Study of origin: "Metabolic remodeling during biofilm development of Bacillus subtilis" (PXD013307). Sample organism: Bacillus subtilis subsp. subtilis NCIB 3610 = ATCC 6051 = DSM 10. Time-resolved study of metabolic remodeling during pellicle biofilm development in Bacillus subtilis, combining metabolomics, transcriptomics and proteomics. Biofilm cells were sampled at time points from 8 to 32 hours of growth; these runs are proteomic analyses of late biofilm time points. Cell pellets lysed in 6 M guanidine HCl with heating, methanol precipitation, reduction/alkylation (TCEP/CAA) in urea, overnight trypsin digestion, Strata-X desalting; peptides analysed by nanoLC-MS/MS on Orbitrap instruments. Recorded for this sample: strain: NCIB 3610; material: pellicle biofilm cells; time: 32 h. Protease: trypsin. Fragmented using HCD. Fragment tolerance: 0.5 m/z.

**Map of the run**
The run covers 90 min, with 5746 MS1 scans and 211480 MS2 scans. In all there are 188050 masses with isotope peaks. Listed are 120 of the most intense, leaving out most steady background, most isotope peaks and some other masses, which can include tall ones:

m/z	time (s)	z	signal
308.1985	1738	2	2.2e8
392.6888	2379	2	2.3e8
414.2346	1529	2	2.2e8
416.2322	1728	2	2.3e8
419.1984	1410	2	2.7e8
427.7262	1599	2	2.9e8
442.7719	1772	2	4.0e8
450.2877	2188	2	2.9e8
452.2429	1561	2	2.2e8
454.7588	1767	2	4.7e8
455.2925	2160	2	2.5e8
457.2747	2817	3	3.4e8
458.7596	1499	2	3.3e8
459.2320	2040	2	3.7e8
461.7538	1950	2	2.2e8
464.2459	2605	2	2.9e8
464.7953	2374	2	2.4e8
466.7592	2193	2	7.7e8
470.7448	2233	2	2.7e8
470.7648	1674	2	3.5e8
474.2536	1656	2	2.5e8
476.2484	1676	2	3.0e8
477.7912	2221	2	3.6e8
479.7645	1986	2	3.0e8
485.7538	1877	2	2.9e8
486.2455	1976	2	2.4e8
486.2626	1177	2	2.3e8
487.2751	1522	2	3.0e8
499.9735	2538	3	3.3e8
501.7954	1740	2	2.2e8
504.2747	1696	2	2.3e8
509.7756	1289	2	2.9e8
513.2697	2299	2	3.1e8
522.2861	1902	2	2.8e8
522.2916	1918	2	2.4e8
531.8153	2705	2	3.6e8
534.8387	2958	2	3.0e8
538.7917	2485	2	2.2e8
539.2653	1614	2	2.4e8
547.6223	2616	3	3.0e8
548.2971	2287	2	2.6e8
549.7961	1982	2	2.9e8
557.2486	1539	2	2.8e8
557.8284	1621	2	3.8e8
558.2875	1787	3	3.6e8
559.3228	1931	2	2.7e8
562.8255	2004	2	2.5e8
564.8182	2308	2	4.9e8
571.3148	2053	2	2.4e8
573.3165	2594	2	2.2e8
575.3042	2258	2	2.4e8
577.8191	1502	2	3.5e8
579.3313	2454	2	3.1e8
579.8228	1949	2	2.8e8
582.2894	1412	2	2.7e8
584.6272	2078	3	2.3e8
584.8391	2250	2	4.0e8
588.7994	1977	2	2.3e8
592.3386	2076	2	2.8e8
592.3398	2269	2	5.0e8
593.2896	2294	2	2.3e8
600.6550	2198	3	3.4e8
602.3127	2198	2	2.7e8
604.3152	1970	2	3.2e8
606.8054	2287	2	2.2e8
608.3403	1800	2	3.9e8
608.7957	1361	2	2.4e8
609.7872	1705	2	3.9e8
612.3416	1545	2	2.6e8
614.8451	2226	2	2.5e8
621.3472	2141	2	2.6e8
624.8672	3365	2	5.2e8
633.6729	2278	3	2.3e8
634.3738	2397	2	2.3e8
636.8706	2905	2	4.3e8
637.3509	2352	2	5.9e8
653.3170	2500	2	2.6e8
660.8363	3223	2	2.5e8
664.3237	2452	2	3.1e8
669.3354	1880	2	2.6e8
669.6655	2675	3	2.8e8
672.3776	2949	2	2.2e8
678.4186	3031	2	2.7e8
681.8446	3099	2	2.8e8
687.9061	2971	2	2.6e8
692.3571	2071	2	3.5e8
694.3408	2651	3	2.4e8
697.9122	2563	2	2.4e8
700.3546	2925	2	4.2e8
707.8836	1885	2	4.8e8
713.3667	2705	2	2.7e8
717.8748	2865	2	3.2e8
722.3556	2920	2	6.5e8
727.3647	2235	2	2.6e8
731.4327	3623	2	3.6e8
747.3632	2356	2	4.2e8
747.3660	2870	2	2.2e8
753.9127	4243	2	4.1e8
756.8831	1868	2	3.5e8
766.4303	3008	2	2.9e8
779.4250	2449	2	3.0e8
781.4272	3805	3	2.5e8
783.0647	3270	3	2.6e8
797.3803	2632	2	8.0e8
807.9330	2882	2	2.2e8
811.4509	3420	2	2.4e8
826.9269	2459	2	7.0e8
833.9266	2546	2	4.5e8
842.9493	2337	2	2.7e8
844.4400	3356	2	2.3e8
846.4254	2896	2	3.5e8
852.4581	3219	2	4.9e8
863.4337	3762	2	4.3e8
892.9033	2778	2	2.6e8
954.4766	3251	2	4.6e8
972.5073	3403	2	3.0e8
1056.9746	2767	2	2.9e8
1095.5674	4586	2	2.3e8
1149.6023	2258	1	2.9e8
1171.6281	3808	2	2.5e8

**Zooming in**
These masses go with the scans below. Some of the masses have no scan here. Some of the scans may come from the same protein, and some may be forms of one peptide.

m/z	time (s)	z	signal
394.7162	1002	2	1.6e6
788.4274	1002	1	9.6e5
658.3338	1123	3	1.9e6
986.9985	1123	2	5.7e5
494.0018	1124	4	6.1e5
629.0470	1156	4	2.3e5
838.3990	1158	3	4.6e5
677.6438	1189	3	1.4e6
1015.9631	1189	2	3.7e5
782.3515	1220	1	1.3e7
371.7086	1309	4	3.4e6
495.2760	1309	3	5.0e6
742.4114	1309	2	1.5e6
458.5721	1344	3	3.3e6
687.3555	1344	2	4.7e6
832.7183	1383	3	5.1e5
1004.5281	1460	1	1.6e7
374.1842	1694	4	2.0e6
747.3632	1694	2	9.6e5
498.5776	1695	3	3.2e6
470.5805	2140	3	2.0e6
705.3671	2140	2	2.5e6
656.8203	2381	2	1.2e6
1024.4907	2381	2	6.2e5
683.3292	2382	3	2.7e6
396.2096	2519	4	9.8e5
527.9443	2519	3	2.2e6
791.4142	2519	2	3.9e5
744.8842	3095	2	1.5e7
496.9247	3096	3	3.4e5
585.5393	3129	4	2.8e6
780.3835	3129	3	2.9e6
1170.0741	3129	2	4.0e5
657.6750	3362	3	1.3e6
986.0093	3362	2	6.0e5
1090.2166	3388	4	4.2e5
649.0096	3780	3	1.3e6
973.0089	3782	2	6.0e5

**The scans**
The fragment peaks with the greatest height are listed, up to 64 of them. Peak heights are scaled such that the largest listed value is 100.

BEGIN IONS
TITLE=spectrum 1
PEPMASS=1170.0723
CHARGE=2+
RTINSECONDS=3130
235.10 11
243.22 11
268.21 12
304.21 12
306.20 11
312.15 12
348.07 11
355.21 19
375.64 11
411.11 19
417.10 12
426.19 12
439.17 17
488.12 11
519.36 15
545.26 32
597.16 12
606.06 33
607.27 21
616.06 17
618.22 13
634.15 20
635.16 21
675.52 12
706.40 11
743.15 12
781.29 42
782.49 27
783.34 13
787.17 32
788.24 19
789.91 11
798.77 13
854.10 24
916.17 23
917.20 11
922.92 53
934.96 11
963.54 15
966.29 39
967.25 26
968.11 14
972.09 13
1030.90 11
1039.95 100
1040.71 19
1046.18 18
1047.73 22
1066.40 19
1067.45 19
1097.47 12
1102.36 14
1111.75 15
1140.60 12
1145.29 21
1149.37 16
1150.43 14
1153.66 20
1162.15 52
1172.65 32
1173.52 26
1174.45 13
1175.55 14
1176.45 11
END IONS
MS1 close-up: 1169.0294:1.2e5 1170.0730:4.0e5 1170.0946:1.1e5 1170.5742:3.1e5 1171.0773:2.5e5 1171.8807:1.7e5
What each peak is:
235.10	a(2)
304.21	y(2)
417.10	y(3)
545.26	y(4)
616.06	b(5)-H2O
634.15	b(5)
781.29	b(6)
782.49	b(6) isotope
787.17	y(6)
788.24	y(6) isotope
916.17	y(7)
917.20	y(7) isotope
966.29	b(8)
967.25	b(8) isotope
1149.37	b(10)-NH3
1150.43	b(10)-NH3 isotope
Proposed peptides:
#1 FDFSHFGQVTKEELEQIER 99%

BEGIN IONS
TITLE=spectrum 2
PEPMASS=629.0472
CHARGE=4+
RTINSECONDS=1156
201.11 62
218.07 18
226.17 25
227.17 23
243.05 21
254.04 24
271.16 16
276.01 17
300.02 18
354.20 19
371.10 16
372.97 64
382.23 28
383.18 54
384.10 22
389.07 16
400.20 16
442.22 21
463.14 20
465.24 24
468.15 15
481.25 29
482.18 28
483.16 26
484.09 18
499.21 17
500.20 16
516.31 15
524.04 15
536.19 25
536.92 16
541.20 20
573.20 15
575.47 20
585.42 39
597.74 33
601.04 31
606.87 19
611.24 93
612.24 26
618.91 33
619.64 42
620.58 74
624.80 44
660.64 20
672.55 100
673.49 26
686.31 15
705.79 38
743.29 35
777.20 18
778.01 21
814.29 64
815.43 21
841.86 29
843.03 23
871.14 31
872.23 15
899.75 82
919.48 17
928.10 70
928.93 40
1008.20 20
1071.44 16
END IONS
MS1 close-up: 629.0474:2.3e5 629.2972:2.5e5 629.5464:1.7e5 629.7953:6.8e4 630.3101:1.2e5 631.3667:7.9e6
What each peak is:
243.05	a(3)
254.04	b(3)-NH3
271.16	b(3)
276.01	y(2)
372.97	y(3)
400.20	b(4)
499.21	b(5)
524.04	y(15) 3+
618.91	y(20) 3+ or b(14)-H2O 2+
624.80	parent-H2O 4+
672.55	y(21) 3+
686.31	y(6)
743.29	y(7)
814.29	y(8)
815.43	y(8) isotope
871.14	y(18) 2+
899.75	y(19) 2+
928.10	y(20) 2+
1008.20	y(21) 2+
Proposed peptides:
#1 QAAEVC(+57.02)GGGGGGRPDMAQAGGKQPEK 99%

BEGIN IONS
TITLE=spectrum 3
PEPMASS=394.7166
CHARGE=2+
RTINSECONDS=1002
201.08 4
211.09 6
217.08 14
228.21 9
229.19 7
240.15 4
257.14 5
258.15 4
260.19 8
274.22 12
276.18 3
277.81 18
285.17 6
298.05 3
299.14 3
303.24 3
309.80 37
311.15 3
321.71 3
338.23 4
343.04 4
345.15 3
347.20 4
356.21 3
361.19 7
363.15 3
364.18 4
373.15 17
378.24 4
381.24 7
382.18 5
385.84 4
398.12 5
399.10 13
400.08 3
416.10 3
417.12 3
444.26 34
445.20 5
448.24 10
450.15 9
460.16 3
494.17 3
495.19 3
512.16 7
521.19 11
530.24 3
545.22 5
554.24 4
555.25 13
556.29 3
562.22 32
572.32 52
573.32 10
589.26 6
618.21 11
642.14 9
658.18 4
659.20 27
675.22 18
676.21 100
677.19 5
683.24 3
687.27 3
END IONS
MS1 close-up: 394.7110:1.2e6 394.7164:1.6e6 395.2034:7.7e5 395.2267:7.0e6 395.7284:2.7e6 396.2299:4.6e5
What each peak is:
217.08	b(2)
257.14	y(2)-NH3
274.22	y(2)
345.15	b(3)
356.21	y(3)-NH3
373.15	y(3)
398.12	b(4)-H2O
399.10	b(4)-NH3
400.08	b(4)-NH3 isotope
416.10	b(4)
444.26	y(4)
445.20	y(4) isotope
555.25	y(5)-NH3
556.29	y(5)-NH3 isotope
572.32	y(5)
573.32	y(5) isotope
Proposed peptides:
#1 SEQAVVR 95%

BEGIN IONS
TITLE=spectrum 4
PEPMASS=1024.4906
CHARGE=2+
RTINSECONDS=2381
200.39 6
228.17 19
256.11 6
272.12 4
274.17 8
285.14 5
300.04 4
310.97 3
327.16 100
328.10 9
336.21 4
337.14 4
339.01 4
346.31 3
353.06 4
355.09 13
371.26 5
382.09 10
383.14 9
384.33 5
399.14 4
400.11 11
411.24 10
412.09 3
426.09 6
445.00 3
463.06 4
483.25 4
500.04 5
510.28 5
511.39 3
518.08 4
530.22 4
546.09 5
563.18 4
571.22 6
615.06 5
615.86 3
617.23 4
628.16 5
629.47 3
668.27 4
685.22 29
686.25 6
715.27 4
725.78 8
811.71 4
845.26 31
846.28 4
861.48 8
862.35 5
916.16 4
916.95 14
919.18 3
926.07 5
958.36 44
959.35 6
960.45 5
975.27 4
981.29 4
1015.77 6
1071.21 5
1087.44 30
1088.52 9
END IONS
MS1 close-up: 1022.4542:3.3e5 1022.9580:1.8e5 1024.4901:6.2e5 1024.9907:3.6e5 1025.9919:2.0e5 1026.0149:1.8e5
What each peak is:
256.11	y(2)-H2O
274.17	y(2)
327.16	b(3)
411.24	y(3)
412.09	y(3) isotope
483.25	b(5)
571.22	y(4)
628.16	y(5)
668.27	y(6)-NH3
685.22	y(6)
686.25	y(6) isotope
725.78	y(12) 2+
845.26	y(7)
846.28	y(7) isotope
861.48	y(15) 2+
958.36	y(8)
959.35	y(8) isotope
1087.44	y(9)
1088.52	y(9) isotope
Proposed peptides:
#1 VVQVGDYSLELC(+57.02)GGC(+57.02)HVR 98%

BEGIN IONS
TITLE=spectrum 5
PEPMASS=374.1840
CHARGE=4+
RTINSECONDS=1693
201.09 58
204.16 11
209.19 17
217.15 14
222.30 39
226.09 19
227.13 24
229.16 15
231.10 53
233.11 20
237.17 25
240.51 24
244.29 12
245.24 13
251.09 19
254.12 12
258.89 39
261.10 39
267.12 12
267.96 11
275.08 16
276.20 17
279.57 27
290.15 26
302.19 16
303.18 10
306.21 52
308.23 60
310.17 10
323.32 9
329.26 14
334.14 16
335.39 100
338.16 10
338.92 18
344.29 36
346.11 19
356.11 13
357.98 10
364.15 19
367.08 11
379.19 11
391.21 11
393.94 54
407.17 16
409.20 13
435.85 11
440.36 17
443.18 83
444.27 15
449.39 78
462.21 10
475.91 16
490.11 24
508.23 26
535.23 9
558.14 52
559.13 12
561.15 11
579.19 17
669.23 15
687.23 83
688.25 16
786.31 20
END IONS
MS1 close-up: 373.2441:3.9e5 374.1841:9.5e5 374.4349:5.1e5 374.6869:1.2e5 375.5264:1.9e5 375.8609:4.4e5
What each peak is:
204.16	b(4) 2+
222.30	y(3) 2+
290.15	b(6) 2+ or b(3)-H2O
306.21	y(2)
308.23	b(3)
344.29	y(5) 2+
393.94	y(6) 2+
407.17	b(4)
443.18	y(3)
444.27	y(3) isotope
508.23	b(5)
558.14	y(4)
559.13	y(4) isotope
579.19	b(6)
669.23	y(5)-H2O
687.23	y(5)
688.25	y(5) isotope
786.31	y(6)
Proposed peptides:
#1 GLHVTAEVEDHMR 99%

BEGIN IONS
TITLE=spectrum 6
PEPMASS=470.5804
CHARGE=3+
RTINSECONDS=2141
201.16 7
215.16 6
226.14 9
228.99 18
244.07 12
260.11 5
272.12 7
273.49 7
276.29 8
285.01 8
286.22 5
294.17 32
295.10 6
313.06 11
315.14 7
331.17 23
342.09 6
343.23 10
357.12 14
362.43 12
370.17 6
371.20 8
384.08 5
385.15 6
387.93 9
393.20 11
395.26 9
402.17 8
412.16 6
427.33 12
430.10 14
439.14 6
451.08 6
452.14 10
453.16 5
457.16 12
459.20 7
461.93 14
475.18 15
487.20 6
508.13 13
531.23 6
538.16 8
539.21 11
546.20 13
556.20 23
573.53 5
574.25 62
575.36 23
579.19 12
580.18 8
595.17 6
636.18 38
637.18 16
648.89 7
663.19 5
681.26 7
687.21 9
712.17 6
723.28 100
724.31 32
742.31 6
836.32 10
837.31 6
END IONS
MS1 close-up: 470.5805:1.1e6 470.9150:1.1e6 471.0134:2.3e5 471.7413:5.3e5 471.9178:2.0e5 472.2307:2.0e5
What each peak is:
226.14	b(2)-H2O
244.07	b(2)
294.17	y(2)
362.43	y(7) 2+
370.17	b(4)-H2O
371.20	b(4)-NH3
387.93	b(8) 2+
393.20	y(3)
452.14	b(10) 2+
457.16	b(5)-H2O
475.18	b(5)
508.13	y(4)
546.20	a(6) or y(11)-H2O 2+
556.20	b(6)-H2O
574.25	b(6)
575.36	b(6) isotope
579.19	y(5)
636.18	y(6)
637.18	y(6) isotope
687.21	b(7)
723.28	y(7)
724.31	y(7) isotope
836.32	y(8)
837.31	y(8) isotope
Proposed peptides:
#1 DKGSSVISGADVFK 99%

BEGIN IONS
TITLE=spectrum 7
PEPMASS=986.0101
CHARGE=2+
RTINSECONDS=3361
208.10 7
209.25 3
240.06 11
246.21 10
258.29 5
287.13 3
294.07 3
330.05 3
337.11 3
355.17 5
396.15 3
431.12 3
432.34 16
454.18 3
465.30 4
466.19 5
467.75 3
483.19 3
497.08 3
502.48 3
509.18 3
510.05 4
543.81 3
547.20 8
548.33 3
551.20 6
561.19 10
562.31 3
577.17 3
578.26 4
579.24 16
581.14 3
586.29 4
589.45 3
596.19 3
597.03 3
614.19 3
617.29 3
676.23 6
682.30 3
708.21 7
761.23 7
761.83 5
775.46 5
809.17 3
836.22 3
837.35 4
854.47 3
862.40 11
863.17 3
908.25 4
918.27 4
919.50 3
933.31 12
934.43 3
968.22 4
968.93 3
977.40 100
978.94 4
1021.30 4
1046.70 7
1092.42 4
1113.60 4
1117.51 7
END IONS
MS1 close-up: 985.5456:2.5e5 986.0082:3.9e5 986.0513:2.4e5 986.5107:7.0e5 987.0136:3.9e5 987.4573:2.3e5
What each peak is:
208.10	b(2)-H2O
246.21	y(2)
337.11	b(3)-H2O
355.17	b(3)
432.34	y(3)
465.30	b(4)-H2O
466.19	b(4)-NH3
483.19	b(4)
547.20	y(4)
548.33	y(4) isotope
578.26	b(5)-H2O
579.24	b(5)-NH3
596.19	b(5)
676.23	y(5)
708.21	b(6)-NH3
775.46	y(6)
837.35	b(7)-NH3
854.47	b(7)
862.40	y(7)
933.31	y(8)
934.43	y(8) isotope
977.40	parent-H2O 2+
1117.51	y(10)
Proposed peptides:
#1 QPEKLEEALASVEDWVK 99%

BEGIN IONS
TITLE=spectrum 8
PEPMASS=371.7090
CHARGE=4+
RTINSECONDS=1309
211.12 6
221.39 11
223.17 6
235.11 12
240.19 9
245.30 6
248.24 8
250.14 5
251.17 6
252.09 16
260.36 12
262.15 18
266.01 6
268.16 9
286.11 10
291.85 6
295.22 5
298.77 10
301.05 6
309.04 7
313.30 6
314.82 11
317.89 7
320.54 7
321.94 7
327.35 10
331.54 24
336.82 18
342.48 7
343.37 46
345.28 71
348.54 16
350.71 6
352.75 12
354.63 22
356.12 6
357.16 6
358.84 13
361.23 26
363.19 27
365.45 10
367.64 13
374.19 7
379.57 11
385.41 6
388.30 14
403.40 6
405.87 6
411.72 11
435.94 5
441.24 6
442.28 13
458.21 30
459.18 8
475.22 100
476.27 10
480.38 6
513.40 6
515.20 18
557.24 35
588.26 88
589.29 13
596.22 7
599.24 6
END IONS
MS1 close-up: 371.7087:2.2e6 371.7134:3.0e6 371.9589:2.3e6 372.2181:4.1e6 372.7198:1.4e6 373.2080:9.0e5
What each peak is:
235.11	b(2)-NH3
252.09	b(2)
260.36	y(2)
388.30	b(7) 2+
442.28	y(4)-NH3
Proposed peptides:
#1 NHTATHLLHQALK 99%

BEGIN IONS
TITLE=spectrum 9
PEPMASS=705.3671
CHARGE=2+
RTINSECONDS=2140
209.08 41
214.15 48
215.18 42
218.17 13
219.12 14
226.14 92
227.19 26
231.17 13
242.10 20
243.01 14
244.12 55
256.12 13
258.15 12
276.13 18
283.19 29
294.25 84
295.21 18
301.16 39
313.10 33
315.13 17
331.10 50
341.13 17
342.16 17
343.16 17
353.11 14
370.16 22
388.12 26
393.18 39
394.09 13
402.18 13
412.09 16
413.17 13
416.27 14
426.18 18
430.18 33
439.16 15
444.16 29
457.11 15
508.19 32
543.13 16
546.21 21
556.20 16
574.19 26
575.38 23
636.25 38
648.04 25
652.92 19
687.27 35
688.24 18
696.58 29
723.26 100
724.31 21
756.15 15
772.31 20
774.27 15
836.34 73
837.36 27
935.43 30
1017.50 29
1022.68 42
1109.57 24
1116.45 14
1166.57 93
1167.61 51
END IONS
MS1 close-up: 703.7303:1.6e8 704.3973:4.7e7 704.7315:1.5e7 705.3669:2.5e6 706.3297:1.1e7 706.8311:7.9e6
Same neutral mass as scan 6, at another charge and at about the same time. The peaks in common include that scan's b(6), b(7), y(2), y(3), y(4), y(6), y(7) and y(8).
What each peak is:
226.14	b(2)-H2O
244.12	b(2)
276.13	y(2)-H2O
294.25	y(2)
301.16	b(3)
370.16	b(4)-H2O
388.12	b(4)
393.18	y(3)
394.09	y(3) isotope
416.27	b(9) 2+
457.11	b(5)-H2O
508.19	y(4)
546.21	a(6)
556.20	b(6)-H2O
574.19	b(6)
636.25	y(6)
648.04	y(13) 2+
687.27	b(7)
688.24	b(7) isotope
696.58	parent-H2O 2+
723.26	y(7)
724.31	y(7) isotope
774.27	b(8)
836.34	y(8)
837.36	y(8) isotope
935.43	y(9)
1017.50	b(11)
1022.68	y(10)
1109.57	y(11)
1116.45	b(12)
1166.57	y(12)
1167.61	y(12) isotope
Proposed peptides:
#1 DKGSSVISGADVFK 99%

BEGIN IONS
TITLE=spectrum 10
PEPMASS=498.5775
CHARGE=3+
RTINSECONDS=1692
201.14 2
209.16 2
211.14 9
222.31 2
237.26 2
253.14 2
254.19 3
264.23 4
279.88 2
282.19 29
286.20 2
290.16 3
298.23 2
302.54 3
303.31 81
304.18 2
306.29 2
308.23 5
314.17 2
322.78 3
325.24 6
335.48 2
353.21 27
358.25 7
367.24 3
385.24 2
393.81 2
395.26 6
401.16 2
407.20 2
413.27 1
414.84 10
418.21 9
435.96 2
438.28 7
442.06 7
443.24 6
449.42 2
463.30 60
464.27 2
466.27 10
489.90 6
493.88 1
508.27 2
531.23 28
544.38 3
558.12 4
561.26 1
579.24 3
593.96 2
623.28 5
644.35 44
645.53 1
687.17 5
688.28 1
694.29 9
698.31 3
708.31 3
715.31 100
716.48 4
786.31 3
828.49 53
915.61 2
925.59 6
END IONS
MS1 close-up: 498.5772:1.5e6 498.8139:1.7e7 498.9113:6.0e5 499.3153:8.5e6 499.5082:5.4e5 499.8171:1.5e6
Same neutral mass as scan 5, in a different charge state and at about the same time. The peaks in common include scan 5's b(3), b(6), y(2), y(4), y(5) and y(6).
What each peak is:
306.29	y(2)
308.23	b(3)
544.38	y(9) 2+
558.12	y(4)
579.24	b(6)
687.17	y(5)
688.28	y(5) isotope
708.31	b(7)
786.31	y(6)
Proposed peptides:
#1 GLHVTAEVEDHMR 90%

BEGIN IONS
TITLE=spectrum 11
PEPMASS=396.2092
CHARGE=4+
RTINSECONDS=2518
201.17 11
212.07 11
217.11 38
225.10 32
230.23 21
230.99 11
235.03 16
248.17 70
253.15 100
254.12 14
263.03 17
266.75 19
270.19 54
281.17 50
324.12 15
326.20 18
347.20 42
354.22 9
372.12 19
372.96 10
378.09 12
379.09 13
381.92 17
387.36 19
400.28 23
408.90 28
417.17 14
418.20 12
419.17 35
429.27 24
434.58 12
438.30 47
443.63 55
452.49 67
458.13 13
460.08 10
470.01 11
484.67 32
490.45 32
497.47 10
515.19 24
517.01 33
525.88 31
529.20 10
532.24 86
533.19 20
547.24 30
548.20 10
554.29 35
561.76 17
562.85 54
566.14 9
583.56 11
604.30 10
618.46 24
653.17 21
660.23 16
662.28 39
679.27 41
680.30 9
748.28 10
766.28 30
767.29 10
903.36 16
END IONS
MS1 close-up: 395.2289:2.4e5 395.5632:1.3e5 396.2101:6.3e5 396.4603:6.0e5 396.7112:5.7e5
What each peak is:
248.17	y(2)
253.15	b(2)-NH3
266.75	b(4) 2+ or y(5) 2+
270.19	b(2)
347.20	y(3)
408.90	y(7) 2+
417.17	b(3)
438.30	y(11) 3+
452.49	y(8) 2+ or b(7) 2+
490.45	y(12) 3+
515.19	b(4)-NH3 or y(5)-NH3
525.88	y(9) 2+ or b(8) 2+
532.24	y(5) or b(4)
554.29	b(9) 2+
583.56	y(10) 2+
618.46	b(10) 2+
662.28	b(5)-NH3 or y(6)-NH3
679.27	b(5) or y(6)
748.28	b(6)-H2O
766.28	b(6)
767.29	b(6) isotope
903.36	b(7) or y(8)
Proposed peptides:
#1 LRFDFSHFGQVTK 99%

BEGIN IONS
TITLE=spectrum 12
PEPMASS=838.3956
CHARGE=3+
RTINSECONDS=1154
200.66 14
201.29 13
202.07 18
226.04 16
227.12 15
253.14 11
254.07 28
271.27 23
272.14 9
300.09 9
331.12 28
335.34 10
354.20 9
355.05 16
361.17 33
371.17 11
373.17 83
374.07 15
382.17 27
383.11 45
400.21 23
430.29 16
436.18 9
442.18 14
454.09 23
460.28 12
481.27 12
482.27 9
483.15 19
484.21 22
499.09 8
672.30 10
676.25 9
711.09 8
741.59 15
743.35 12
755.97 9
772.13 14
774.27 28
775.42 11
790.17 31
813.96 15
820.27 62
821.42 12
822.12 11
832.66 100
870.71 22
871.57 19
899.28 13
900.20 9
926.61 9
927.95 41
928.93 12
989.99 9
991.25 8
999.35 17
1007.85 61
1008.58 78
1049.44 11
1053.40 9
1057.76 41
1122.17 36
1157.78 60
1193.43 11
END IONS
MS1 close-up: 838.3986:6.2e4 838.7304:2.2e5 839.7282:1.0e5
Same neutral mass as scan 2, in a different charge state and at about the same time. The peaks in common include that scan's b(3), b(4), y(3), y(7), y(20) 2+ and y(21) 2+.
What each peak is:
253.14	b(3)-H2O
271.27	b(3)
373.17	y(3)
374.07	y(3) isotope
382.17	b(4)-H2O
400.21	b(4)
481.27	b(5)-H2O
484.21	y(4)-NH3
743.35	y(7)
813.96	y(16) 2+
832.66	parent-H2O 3+
927.95	y(20) 2+
1007.85	y(21) 2+
1057.76	y(22) 2+
1122.17	y(23) 2+
1157.78	y(24) 2+
1193.43	y(25) 2+
Proposed peptides:
#1 QAAEVC(+57.02)GGGGGGRPDMAQAGGKQPEK 90%

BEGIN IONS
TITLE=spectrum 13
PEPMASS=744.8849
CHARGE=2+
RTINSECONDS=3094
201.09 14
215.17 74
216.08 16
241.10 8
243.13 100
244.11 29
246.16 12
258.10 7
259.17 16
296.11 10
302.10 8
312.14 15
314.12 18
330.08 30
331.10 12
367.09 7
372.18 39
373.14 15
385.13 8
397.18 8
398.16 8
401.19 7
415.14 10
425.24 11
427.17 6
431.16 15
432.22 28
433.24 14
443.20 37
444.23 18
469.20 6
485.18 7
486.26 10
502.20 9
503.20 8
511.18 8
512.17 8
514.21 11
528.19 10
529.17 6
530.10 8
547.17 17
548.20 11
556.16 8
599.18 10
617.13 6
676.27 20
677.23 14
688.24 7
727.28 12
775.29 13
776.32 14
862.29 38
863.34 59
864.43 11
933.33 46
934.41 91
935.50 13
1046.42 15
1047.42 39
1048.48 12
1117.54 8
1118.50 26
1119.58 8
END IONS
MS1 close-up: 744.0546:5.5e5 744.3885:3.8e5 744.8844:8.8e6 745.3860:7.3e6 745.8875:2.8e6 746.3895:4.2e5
Compared with scan 7, the neutral mass is about 482.25 Da lighter. Recurring here: scan 7's y(2), y(3), y(4), y(5), y(6), y(7), y(8) and y(10). Shifted by that mass: that scan's b(7) to 372.18 (b(3) here).
What each peak is:
215.17	a(2)
243.13	b(2)
246.16	y(2)
372.18	b(3)
415.14	a(4) or y(3)-NH3
425.24	b(4)-H2O
432.22	y(3)
443.20	b(4)
528.19	a(5)
530.10	y(4)-NH3
547.17	y(4)
556.16	b(5)
676.27	y(5)
688.24	y(12) 2+
775.29	y(6)
862.29	y(7)
933.33	y(8)
1046.42	y(9)
1117.54	y(10)
Proposed peptides:
#1 LEEALASVEDWVK 99%

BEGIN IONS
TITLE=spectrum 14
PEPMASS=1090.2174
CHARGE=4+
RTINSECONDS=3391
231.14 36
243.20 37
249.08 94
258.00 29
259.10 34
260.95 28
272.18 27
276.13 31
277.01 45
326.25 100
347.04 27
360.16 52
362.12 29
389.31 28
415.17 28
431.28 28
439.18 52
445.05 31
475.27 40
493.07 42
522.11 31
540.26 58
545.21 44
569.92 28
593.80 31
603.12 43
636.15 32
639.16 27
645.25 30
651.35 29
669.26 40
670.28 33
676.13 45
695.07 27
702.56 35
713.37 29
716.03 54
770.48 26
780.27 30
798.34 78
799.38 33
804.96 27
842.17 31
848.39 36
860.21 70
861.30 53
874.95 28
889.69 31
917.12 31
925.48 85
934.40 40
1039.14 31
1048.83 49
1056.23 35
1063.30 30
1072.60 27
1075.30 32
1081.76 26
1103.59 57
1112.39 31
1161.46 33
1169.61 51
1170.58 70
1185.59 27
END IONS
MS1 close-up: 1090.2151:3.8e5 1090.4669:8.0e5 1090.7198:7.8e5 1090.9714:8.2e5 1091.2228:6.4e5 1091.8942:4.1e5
What each peak is:
249.08	a(2)
277.01	b(2)
431.28	y(3)
493.07	b(4)
545.21	y(4)
676.13	y(5)
695.07	b(6)-H2O
713.37	b(6)
860.21	b(7)
934.40	y(7)
1056.23	b(9)
1063.30	y(8)
1112.39	y(18) 2+
1169.61	y(19) 2+
1185.59	b(10)
Proposed peptides:
#1 LYDTYGFPVELTEEYAEDENMTVDHEGFEEEMNQQR 90%

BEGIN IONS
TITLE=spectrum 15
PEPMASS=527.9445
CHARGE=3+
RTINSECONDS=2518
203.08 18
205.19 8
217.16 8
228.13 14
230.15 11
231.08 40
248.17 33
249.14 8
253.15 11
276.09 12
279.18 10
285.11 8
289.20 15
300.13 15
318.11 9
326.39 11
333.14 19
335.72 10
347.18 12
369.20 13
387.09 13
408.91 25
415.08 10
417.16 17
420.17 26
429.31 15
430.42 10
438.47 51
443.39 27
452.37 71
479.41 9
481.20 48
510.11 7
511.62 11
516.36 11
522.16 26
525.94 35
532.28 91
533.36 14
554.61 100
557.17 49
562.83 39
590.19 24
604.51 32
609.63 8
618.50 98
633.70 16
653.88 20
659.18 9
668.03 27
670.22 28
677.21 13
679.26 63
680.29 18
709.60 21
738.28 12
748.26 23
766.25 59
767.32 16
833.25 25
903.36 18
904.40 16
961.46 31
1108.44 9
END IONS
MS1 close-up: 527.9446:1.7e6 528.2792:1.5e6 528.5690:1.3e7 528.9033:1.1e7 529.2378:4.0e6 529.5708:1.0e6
The same neutral mass as scan 11, in a different charge state and at about the same time. The peaks in common include scan 11's b(3), b(6), b(9) 2+, b(10) 2+, y(2), y(3), y(7) 2+ and y(11) 3+.
What each peak is:
230.15	y(2)-H2O
248.17	y(2)
253.15	b(2)-NH3
347.18	y(3)
408.91	y(7) 2+
417.16	b(3)
438.47	y(11) 3+
443.39	b(7)-H2O 2+ or y(8)-H2O 2+
452.37	y(8) 2+ or b(7) 2+
479.41	b(12) 3+
522.16	parent-H2O 3+
525.94	y(9) 2+ or b(8) 2+
532.28	y(5) or b(4)
554.61	b(9) 2+
618.50	b(10) 2+
668.03	b(11) 2+
679.26	b(5) or y(6)
766.25	b(6)
767.32	b(6) isotope
903.36	b(7) or y(8)
Proposed peptides:
#1 LRFDFSHFGQVTK 99%

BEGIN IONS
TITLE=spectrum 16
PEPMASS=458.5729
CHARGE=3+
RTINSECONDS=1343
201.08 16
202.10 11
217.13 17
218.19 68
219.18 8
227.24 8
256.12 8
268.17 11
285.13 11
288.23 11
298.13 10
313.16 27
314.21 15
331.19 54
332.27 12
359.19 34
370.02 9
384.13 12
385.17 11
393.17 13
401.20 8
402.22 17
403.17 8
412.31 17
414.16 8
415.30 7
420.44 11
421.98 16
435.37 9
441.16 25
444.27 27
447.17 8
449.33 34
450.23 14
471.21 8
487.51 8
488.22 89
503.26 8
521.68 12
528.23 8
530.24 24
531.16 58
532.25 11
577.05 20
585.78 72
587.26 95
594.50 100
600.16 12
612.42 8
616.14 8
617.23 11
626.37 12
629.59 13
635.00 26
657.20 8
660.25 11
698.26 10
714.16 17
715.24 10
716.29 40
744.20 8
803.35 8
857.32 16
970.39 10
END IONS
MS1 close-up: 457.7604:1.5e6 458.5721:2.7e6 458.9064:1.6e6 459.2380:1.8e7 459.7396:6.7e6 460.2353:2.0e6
What each peak is:
201.08	y(2)-NH3
218.19	y(2)
298.13	b(3)-NH3
313.16	y(3)-H2O
331.19	y(3)
420.44	y(11) 3+
444.27	y(4)
471.21	b(4)
530.24	y(9) 2+
531.16	y(5)
532.25	y(5) isotope
594.50	y(10) 2+
600.16	b(5)
660.25	y(6)
714.16	b(6)
715.24	b(6) isotope
Proposed peptides:
#1 DAQRENESLLAK 99%

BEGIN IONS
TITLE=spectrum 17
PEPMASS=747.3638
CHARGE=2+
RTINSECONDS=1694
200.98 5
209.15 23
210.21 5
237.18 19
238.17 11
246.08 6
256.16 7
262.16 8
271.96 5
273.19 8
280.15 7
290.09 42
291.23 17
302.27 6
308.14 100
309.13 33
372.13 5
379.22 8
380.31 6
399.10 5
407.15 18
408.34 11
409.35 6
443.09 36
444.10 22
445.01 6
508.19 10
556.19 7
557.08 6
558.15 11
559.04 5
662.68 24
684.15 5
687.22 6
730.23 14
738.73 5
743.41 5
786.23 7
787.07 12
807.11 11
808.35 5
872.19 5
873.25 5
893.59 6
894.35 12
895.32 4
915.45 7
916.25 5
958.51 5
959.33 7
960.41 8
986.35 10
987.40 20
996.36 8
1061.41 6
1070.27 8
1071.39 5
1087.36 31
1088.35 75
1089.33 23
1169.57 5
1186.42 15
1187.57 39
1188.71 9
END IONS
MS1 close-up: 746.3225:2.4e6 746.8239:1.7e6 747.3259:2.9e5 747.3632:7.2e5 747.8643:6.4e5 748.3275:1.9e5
The same neutral mass as scan 10, at another charge and at about the same time. Recurring here: that scan's b(3), y(4), y(5) and y(6).
What each peak is:
280.15	a(3)
290.09	b(3)-H2O or b(6) 2+
308.14	b(3)
379.22	a(4)
407.15	b(4)
443.09	y(3)
508.19	b(5)
558.15	y(4)
559.04	y(4) isotope
662.68	y(11) 2+
687.22	y(5)
786.23	y(6)
915.45	y(7)
986.35	y(8)
1087.36	y(9)
1186.42	y(10)
Proposed peptides:
#1 GLHVTAEVEDHMR 99%

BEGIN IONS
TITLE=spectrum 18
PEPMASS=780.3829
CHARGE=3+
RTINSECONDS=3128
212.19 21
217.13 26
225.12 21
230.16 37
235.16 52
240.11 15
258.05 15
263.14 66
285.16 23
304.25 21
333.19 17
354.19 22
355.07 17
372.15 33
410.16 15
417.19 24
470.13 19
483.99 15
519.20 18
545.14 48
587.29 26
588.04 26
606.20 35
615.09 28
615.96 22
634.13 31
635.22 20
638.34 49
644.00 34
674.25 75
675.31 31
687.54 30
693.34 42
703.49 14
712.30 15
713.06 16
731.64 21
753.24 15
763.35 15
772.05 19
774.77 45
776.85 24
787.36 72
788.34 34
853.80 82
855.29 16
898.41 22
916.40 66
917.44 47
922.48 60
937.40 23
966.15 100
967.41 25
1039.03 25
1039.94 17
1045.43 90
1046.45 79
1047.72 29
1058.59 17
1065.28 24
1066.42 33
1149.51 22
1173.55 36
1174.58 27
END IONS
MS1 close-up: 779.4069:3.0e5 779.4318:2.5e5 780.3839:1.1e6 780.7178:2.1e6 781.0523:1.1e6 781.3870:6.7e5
The same neutral mass as scan 1, in a different charge state and at about the same time. The peaks in common include scan 1's b(5), y(3), y(4), y(6) and y(7).
What each peak is:
235.16	a(2)
263.14	b(2)
410.16	b(3)
417.19	y(3)
545.14	y(4)
587.29	y(9) 2+
615.09	y(15) 3+
634.13	b(5)
644.00	y(16) 3+
674.25	y(5)
675.31	y(5) isotope
687.54	y(11) 2+
703.49	b(12)-H2O 2+
712.30	b(12) 2+
753.24	a(6)
776.85	b(13) 2+
787.36	y(6)
788.34	y(6) isotope
853.80	y(14) 2+
898.41	y(7)-H2O or b(15) 2+
916.40	y(7)
917.44	y(7) isotope
1039.03	y(17) 2+
1045.43	y(8)
1065.28	b(9)
1173.55	y(9)
1174.58	y(9) isotope
Proposed peptides:
#1 FDFSHFGQVTKEELEQIER 99%

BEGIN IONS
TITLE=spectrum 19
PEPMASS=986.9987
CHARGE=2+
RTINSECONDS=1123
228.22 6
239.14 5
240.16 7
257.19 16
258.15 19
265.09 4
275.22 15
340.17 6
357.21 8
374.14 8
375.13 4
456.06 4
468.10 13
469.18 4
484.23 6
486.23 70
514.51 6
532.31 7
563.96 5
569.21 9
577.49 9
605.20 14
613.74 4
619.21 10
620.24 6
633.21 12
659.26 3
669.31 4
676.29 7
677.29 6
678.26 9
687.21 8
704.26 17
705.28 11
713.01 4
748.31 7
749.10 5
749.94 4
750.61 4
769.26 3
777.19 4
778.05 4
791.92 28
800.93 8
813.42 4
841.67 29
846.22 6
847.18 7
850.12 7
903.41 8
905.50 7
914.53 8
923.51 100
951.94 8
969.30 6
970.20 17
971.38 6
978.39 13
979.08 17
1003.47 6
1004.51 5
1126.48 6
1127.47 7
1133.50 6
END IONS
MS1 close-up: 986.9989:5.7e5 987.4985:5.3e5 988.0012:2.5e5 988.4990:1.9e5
What each peak is:
258.15	y(2)-NH3
265.09	b(3)-H2O
275.22	y(2)
340.17	b(4)
357.21	y(3)-NH3
374.14	y(3)
468.10	b(5)
469.18	b(5) isotope
532.31	y(5)
605.20	b(6)
619.21	y(6)
676.29	a(7)
687.21	b(7)-NH3
704.26	b(7)
748.31	y(7)
813.42	a(8)
951.94	y(18) 2+
1003.47	y(10)
1126.48	b(11)
Proposed peptides:
#1 APNGQHVHEGVVESGTVQK 99%

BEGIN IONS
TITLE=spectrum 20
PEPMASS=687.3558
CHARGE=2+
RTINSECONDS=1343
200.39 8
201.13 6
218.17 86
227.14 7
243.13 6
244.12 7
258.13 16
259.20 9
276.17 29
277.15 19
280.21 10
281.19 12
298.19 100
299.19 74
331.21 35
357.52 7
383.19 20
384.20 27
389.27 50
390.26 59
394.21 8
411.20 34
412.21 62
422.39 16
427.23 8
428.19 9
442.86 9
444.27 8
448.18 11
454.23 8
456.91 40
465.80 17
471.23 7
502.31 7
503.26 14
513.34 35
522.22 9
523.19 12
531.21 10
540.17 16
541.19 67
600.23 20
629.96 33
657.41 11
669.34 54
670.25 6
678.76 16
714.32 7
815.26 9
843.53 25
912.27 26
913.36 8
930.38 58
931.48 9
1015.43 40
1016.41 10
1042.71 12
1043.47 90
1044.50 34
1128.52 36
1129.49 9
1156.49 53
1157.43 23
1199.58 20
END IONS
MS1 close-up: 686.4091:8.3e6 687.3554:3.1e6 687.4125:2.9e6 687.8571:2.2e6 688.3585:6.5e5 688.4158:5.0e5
Same neutral mass as scan 16, in a different charge state and at about the same time. Recurring here: scan 16's b(4), b(5), b(6), y(2), y(3), y(4) and y(5).
What each peak is:
201.13	y(2)-NH3
218.17	y(2)
298.19	b(3)-NH3
331.21	y(3)
422.39	b(7) 2+
427.23	y(4)-NH3
444.27	y(4)
454.23	b(4)-NH3
465.80	b(8) 2+
471.23	b(4)
513.34	y(5)-H2O or b(9)-H2O 2+
522.22	b(9) 2+
531.21	y(5)
600.23	b(5)
629.96	y(11) 2+
714.32	b(6)
930.38	b(8)
931.48	b(8) isotope
1043.47	b(9)
1044.50	b(9) isotope
1156.49	b(10)
1157.43	b(10) isotope
1199.58	a(11)
Proposed peptides:
#1 DAQRENESLLAK 99%

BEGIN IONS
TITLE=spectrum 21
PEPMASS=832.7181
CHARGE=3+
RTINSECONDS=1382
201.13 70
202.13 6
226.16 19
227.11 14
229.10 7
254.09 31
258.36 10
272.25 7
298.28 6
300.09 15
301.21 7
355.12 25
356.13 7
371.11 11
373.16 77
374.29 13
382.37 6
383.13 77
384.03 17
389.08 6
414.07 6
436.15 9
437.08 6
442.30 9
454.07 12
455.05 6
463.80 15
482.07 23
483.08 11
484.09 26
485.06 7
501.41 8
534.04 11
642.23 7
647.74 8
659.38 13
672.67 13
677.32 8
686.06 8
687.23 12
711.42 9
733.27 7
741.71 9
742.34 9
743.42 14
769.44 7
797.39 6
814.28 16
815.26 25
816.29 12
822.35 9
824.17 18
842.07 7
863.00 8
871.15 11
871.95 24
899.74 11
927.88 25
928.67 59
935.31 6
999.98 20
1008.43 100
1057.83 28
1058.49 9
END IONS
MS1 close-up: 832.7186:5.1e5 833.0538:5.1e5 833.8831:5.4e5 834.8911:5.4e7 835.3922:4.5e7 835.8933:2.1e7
Relative to scan 2, this peptide measures about 17.03 Da lighter. Shared peaks include scan 2's y(3), y(7), y(18) 2+, y(19) 2+, y(20) 2+ and y(21) 2+. Shifted by that mass: that scan's b(3) to 254.09, b(4) to 383.13, b(5) to 482.07.
What each peak is:
226.16	a(3)
254.09	b(3)
355.12	y(3)-H2O or a(4)
373.16	y(3)
374.29	y(3) isotope
383.13	b(4)
384.03	b(4) isotope
482.07	b(5)
642.23	b(6)
733.27	b(16)-H2O 2+
742.34	b(16) 2+
743.42	y(7)
797.39	y(8)-NH3
814.28	y(8) or y(16) 2+
842.07	b(18) 2+
871.15	y(18) 2+
899.74	y(19) 2+
927.88	y(20) 2+
1008.43	y(21) 2+
1057.83	y(22) 2+
Proposed peptides:
#1 (-17.03)-QAAEVC(+57.02)GGGGGGRPDMAQAGGKQPEK 90%

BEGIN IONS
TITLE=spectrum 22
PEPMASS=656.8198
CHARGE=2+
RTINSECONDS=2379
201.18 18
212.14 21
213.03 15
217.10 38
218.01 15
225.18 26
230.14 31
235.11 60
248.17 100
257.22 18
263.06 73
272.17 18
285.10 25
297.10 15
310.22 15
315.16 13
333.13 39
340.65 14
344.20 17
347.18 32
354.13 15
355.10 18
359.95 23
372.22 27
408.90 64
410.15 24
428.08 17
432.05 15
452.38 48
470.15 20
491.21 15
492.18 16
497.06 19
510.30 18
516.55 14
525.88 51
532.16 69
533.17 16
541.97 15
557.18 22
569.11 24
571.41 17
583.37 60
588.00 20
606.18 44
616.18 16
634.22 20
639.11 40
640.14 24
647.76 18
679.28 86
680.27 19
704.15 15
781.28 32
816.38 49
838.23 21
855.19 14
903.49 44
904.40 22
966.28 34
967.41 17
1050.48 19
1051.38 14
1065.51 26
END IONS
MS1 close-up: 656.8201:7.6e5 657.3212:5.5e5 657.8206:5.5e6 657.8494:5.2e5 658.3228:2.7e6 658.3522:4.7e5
Compared with scan 11, the neutral mass is about 269.18 Da lighter. Recurring here: that scan's y(2), y(3), y(7) 2+ and y(10) 2+. Moved by the same mass: that scan's b(6) to 497.06 (b(4) here).
What each peak is:
235.11	a(2)
248.17	y(2)
263.06	b(2)
347.18	y(3)
408.90	y(7) 2+
410.15	b(3)
452.38	y(8) 2+
497.06	b(4)
525.88	y(9) 2+
532.16	y(5)
533.17	y(5) isotope
583.37	y(10) 2+
616.18	b(5)-H2O
634.22	b(5)
647.76	parent-H2O 2+
679.28	y(6)
680.27	y(6) isotope
781.28	b(6)
816.38	y(7)
838.23	b(7)
903.49	y(8)
904.40	y(8) isotope
966.28	b(8)
967.41	b(8) isotope
1050.48	y(9)
1051.38	y(9) isotope
1065.51	b(9)
Proposed peptides:
#1 FDFSHFGQVTK 99%

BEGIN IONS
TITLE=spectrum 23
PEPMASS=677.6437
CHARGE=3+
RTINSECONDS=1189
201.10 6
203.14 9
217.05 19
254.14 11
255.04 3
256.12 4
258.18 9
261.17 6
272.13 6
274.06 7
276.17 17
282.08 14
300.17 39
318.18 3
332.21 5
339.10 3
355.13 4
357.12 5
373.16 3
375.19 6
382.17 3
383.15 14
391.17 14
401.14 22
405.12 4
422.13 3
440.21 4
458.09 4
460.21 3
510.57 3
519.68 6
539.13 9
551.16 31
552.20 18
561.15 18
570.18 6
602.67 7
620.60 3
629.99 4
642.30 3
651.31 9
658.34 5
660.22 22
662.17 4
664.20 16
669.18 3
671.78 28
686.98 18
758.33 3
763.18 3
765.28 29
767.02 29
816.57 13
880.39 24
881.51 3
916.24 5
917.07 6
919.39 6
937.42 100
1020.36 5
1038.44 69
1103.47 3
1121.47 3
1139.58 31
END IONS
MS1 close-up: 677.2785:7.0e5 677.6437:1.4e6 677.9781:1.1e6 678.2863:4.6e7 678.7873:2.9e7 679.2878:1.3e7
Relative to scan 2, the neutral mass is about 482.25 Da lighter. Shifted by that mass, divided by the ion's charge: that scan's y(7) to 261.17 (y(3) here), y(8) to 332.21 (y(4) here), y(18) 2+ to 629.99 (y(14) 2+ here), y(19) 2+ to 658.34 (y(15) 2+ here), y(20) 2+ to 686.98 (y(16) 2+ here).
What each peak is:
254.14	b(3)-NH3
261.17	y(3)
332.21	y(4)
383.15	b(4)-NH3
460.21	y(5)
629.99	y(14) 2+
642.30	b(6)-NH3
658.34	y(15) 2+
671.78	parent-H2O 3+
686.98	y(16) 2+
767.02	y(17) 2+
816.57	y(18) 2+
1139.58	b(13)-H2O
Proposed peptides:
#1 QAAEVC(+57.02)GGGGGGRPDMAQAGGK 90%

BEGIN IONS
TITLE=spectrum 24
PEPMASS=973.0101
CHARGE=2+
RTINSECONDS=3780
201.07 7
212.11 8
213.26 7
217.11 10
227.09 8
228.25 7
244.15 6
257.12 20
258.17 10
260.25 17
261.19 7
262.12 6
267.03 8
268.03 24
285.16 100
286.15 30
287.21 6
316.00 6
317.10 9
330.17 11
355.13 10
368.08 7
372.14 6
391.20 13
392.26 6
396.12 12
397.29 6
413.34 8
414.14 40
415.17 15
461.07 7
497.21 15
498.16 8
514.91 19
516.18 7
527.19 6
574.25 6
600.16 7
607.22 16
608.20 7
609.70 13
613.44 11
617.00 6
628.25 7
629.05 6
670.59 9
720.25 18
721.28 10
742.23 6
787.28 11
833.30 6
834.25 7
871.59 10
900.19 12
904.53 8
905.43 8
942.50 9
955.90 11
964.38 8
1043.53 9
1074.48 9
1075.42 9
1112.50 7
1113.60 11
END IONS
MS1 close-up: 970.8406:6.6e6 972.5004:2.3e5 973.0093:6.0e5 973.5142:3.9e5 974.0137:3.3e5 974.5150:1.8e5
What each peak is:
257.12	a(2)
260.25	y(2)
267.03	b(2)-H2O
285.16	b(2)
391.20	y(3)
396.12	b(3)-H2O
414.14	b(3)
415.17	b(3) isotope
497.21	b(4)-H2O
600.16	a(5)
607.22	y(5)
608.20	y(5) isotope
613.44	b(11) 2+
628.25	b(5)
720.25	y(6)
721.28	y(6) isotope
742.23	b(6)
833.30	y(7)
871.59	b(7)
904.53	y(8)
1074.48	y(10)
1112.50	b(10)
Proposed peptides:
#1 FHETLNEGLAILSEMIK 99%

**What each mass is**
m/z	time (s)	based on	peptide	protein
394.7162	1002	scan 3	SEQAVVR	alaS
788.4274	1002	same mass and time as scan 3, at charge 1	SEQAVVR	alaS
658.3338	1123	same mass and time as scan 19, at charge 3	APNGQHVHEGVVESGTVQK	alaS
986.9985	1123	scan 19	APNGQHVHEGVVESGTVQK	alaS
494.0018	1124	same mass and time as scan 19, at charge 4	APNGQHVHEGVVESGTVQK	alaS
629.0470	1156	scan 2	QAAEVC(+57.02)GGGGGGRPDMAQAGGKQPEK	alaS
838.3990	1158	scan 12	QAAEVC(+57.02)GGGGGGRPDMAQAGGKQPEK	alaS
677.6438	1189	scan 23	QAAEVC(+57.02)GGGGGGRPDMAQAGGK	alaS
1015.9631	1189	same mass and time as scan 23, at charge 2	QAAEVC(+57.02)GGGGGGRPDMAQAGGK	alaS
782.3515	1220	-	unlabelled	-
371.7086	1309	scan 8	NHTATHLLHQALK	alaS
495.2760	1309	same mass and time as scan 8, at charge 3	NHTATHLLHQALK	alaS
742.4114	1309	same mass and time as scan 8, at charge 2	NHTATHLLHQALK	alaS
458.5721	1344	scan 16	DAQRENESLLAK	alaS
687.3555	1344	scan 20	DAQRENESLLAK	alaS
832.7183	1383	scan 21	(-17.03)-QAAEVC(+57.02)GGGGGGRPDMAQAGGKQPEK	alaS
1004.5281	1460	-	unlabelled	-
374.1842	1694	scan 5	GLHVTAEVEDHMR	alaS
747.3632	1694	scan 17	GLHVTAEVEDHMR	alaS
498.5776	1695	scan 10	GLHVTAEVEDHMR	alaS
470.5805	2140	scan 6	DKGSSVISGADVFK	alaS
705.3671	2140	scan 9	DKGSSVISGADVFK	alaS
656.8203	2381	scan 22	FDFSHFGQVTK	alaS
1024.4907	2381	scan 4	VVQVGDYSLELC(+57.02)GGC(+57.02)HVR	alaS
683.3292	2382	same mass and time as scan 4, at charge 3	VVQVGDYSLELC(+57.02)GGC(+57.02)HVR	alaS
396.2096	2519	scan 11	LRFDFSHFGQVTK	alaS
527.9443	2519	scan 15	LRFDFSHFGQVTK	alaS
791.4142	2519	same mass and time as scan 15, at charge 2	LRFDFSHFGQVTK	alaS
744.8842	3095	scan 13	LEEALASVEDWVK	alaS
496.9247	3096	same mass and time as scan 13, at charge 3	LEEALASVEDWVK	alaS
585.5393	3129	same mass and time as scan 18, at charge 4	FDFSHFGQVTKEELEQIER	alaS
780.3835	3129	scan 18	FDFSHFGQVTKEELEQIER	alaS
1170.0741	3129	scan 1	FDFSHFGQVTKEELEQIER	alaS
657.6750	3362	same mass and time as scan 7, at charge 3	QPEKLEEALASVEDWVK	alaS
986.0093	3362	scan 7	QPEKLEEALASVEDWVK	alaS
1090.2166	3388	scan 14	LYDTYGFPVELTEEYAEDENMTVDHEGFEEEMNQQR	alaS
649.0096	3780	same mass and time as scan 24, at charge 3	FHETLNEGLAILSEMIK	alaS
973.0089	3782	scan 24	FHETLNEGLAILSEMIK	alaS

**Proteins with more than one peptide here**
- Scans 1, 2, 3, 4, 5, 6, 7, 8, 9, 10, 11, 12, 13, 14, 15, 16, 17, 18, 19, 20, 21, 22, 23 and 24: 16 peptides of Alanine--tRNA ligase (alaS, O34526). These scans cover residues 361-377, 381-430, 515-521, 528-559, 565-577, 596-616, 657-674, 743-754 and 837-875 of its 878 residues.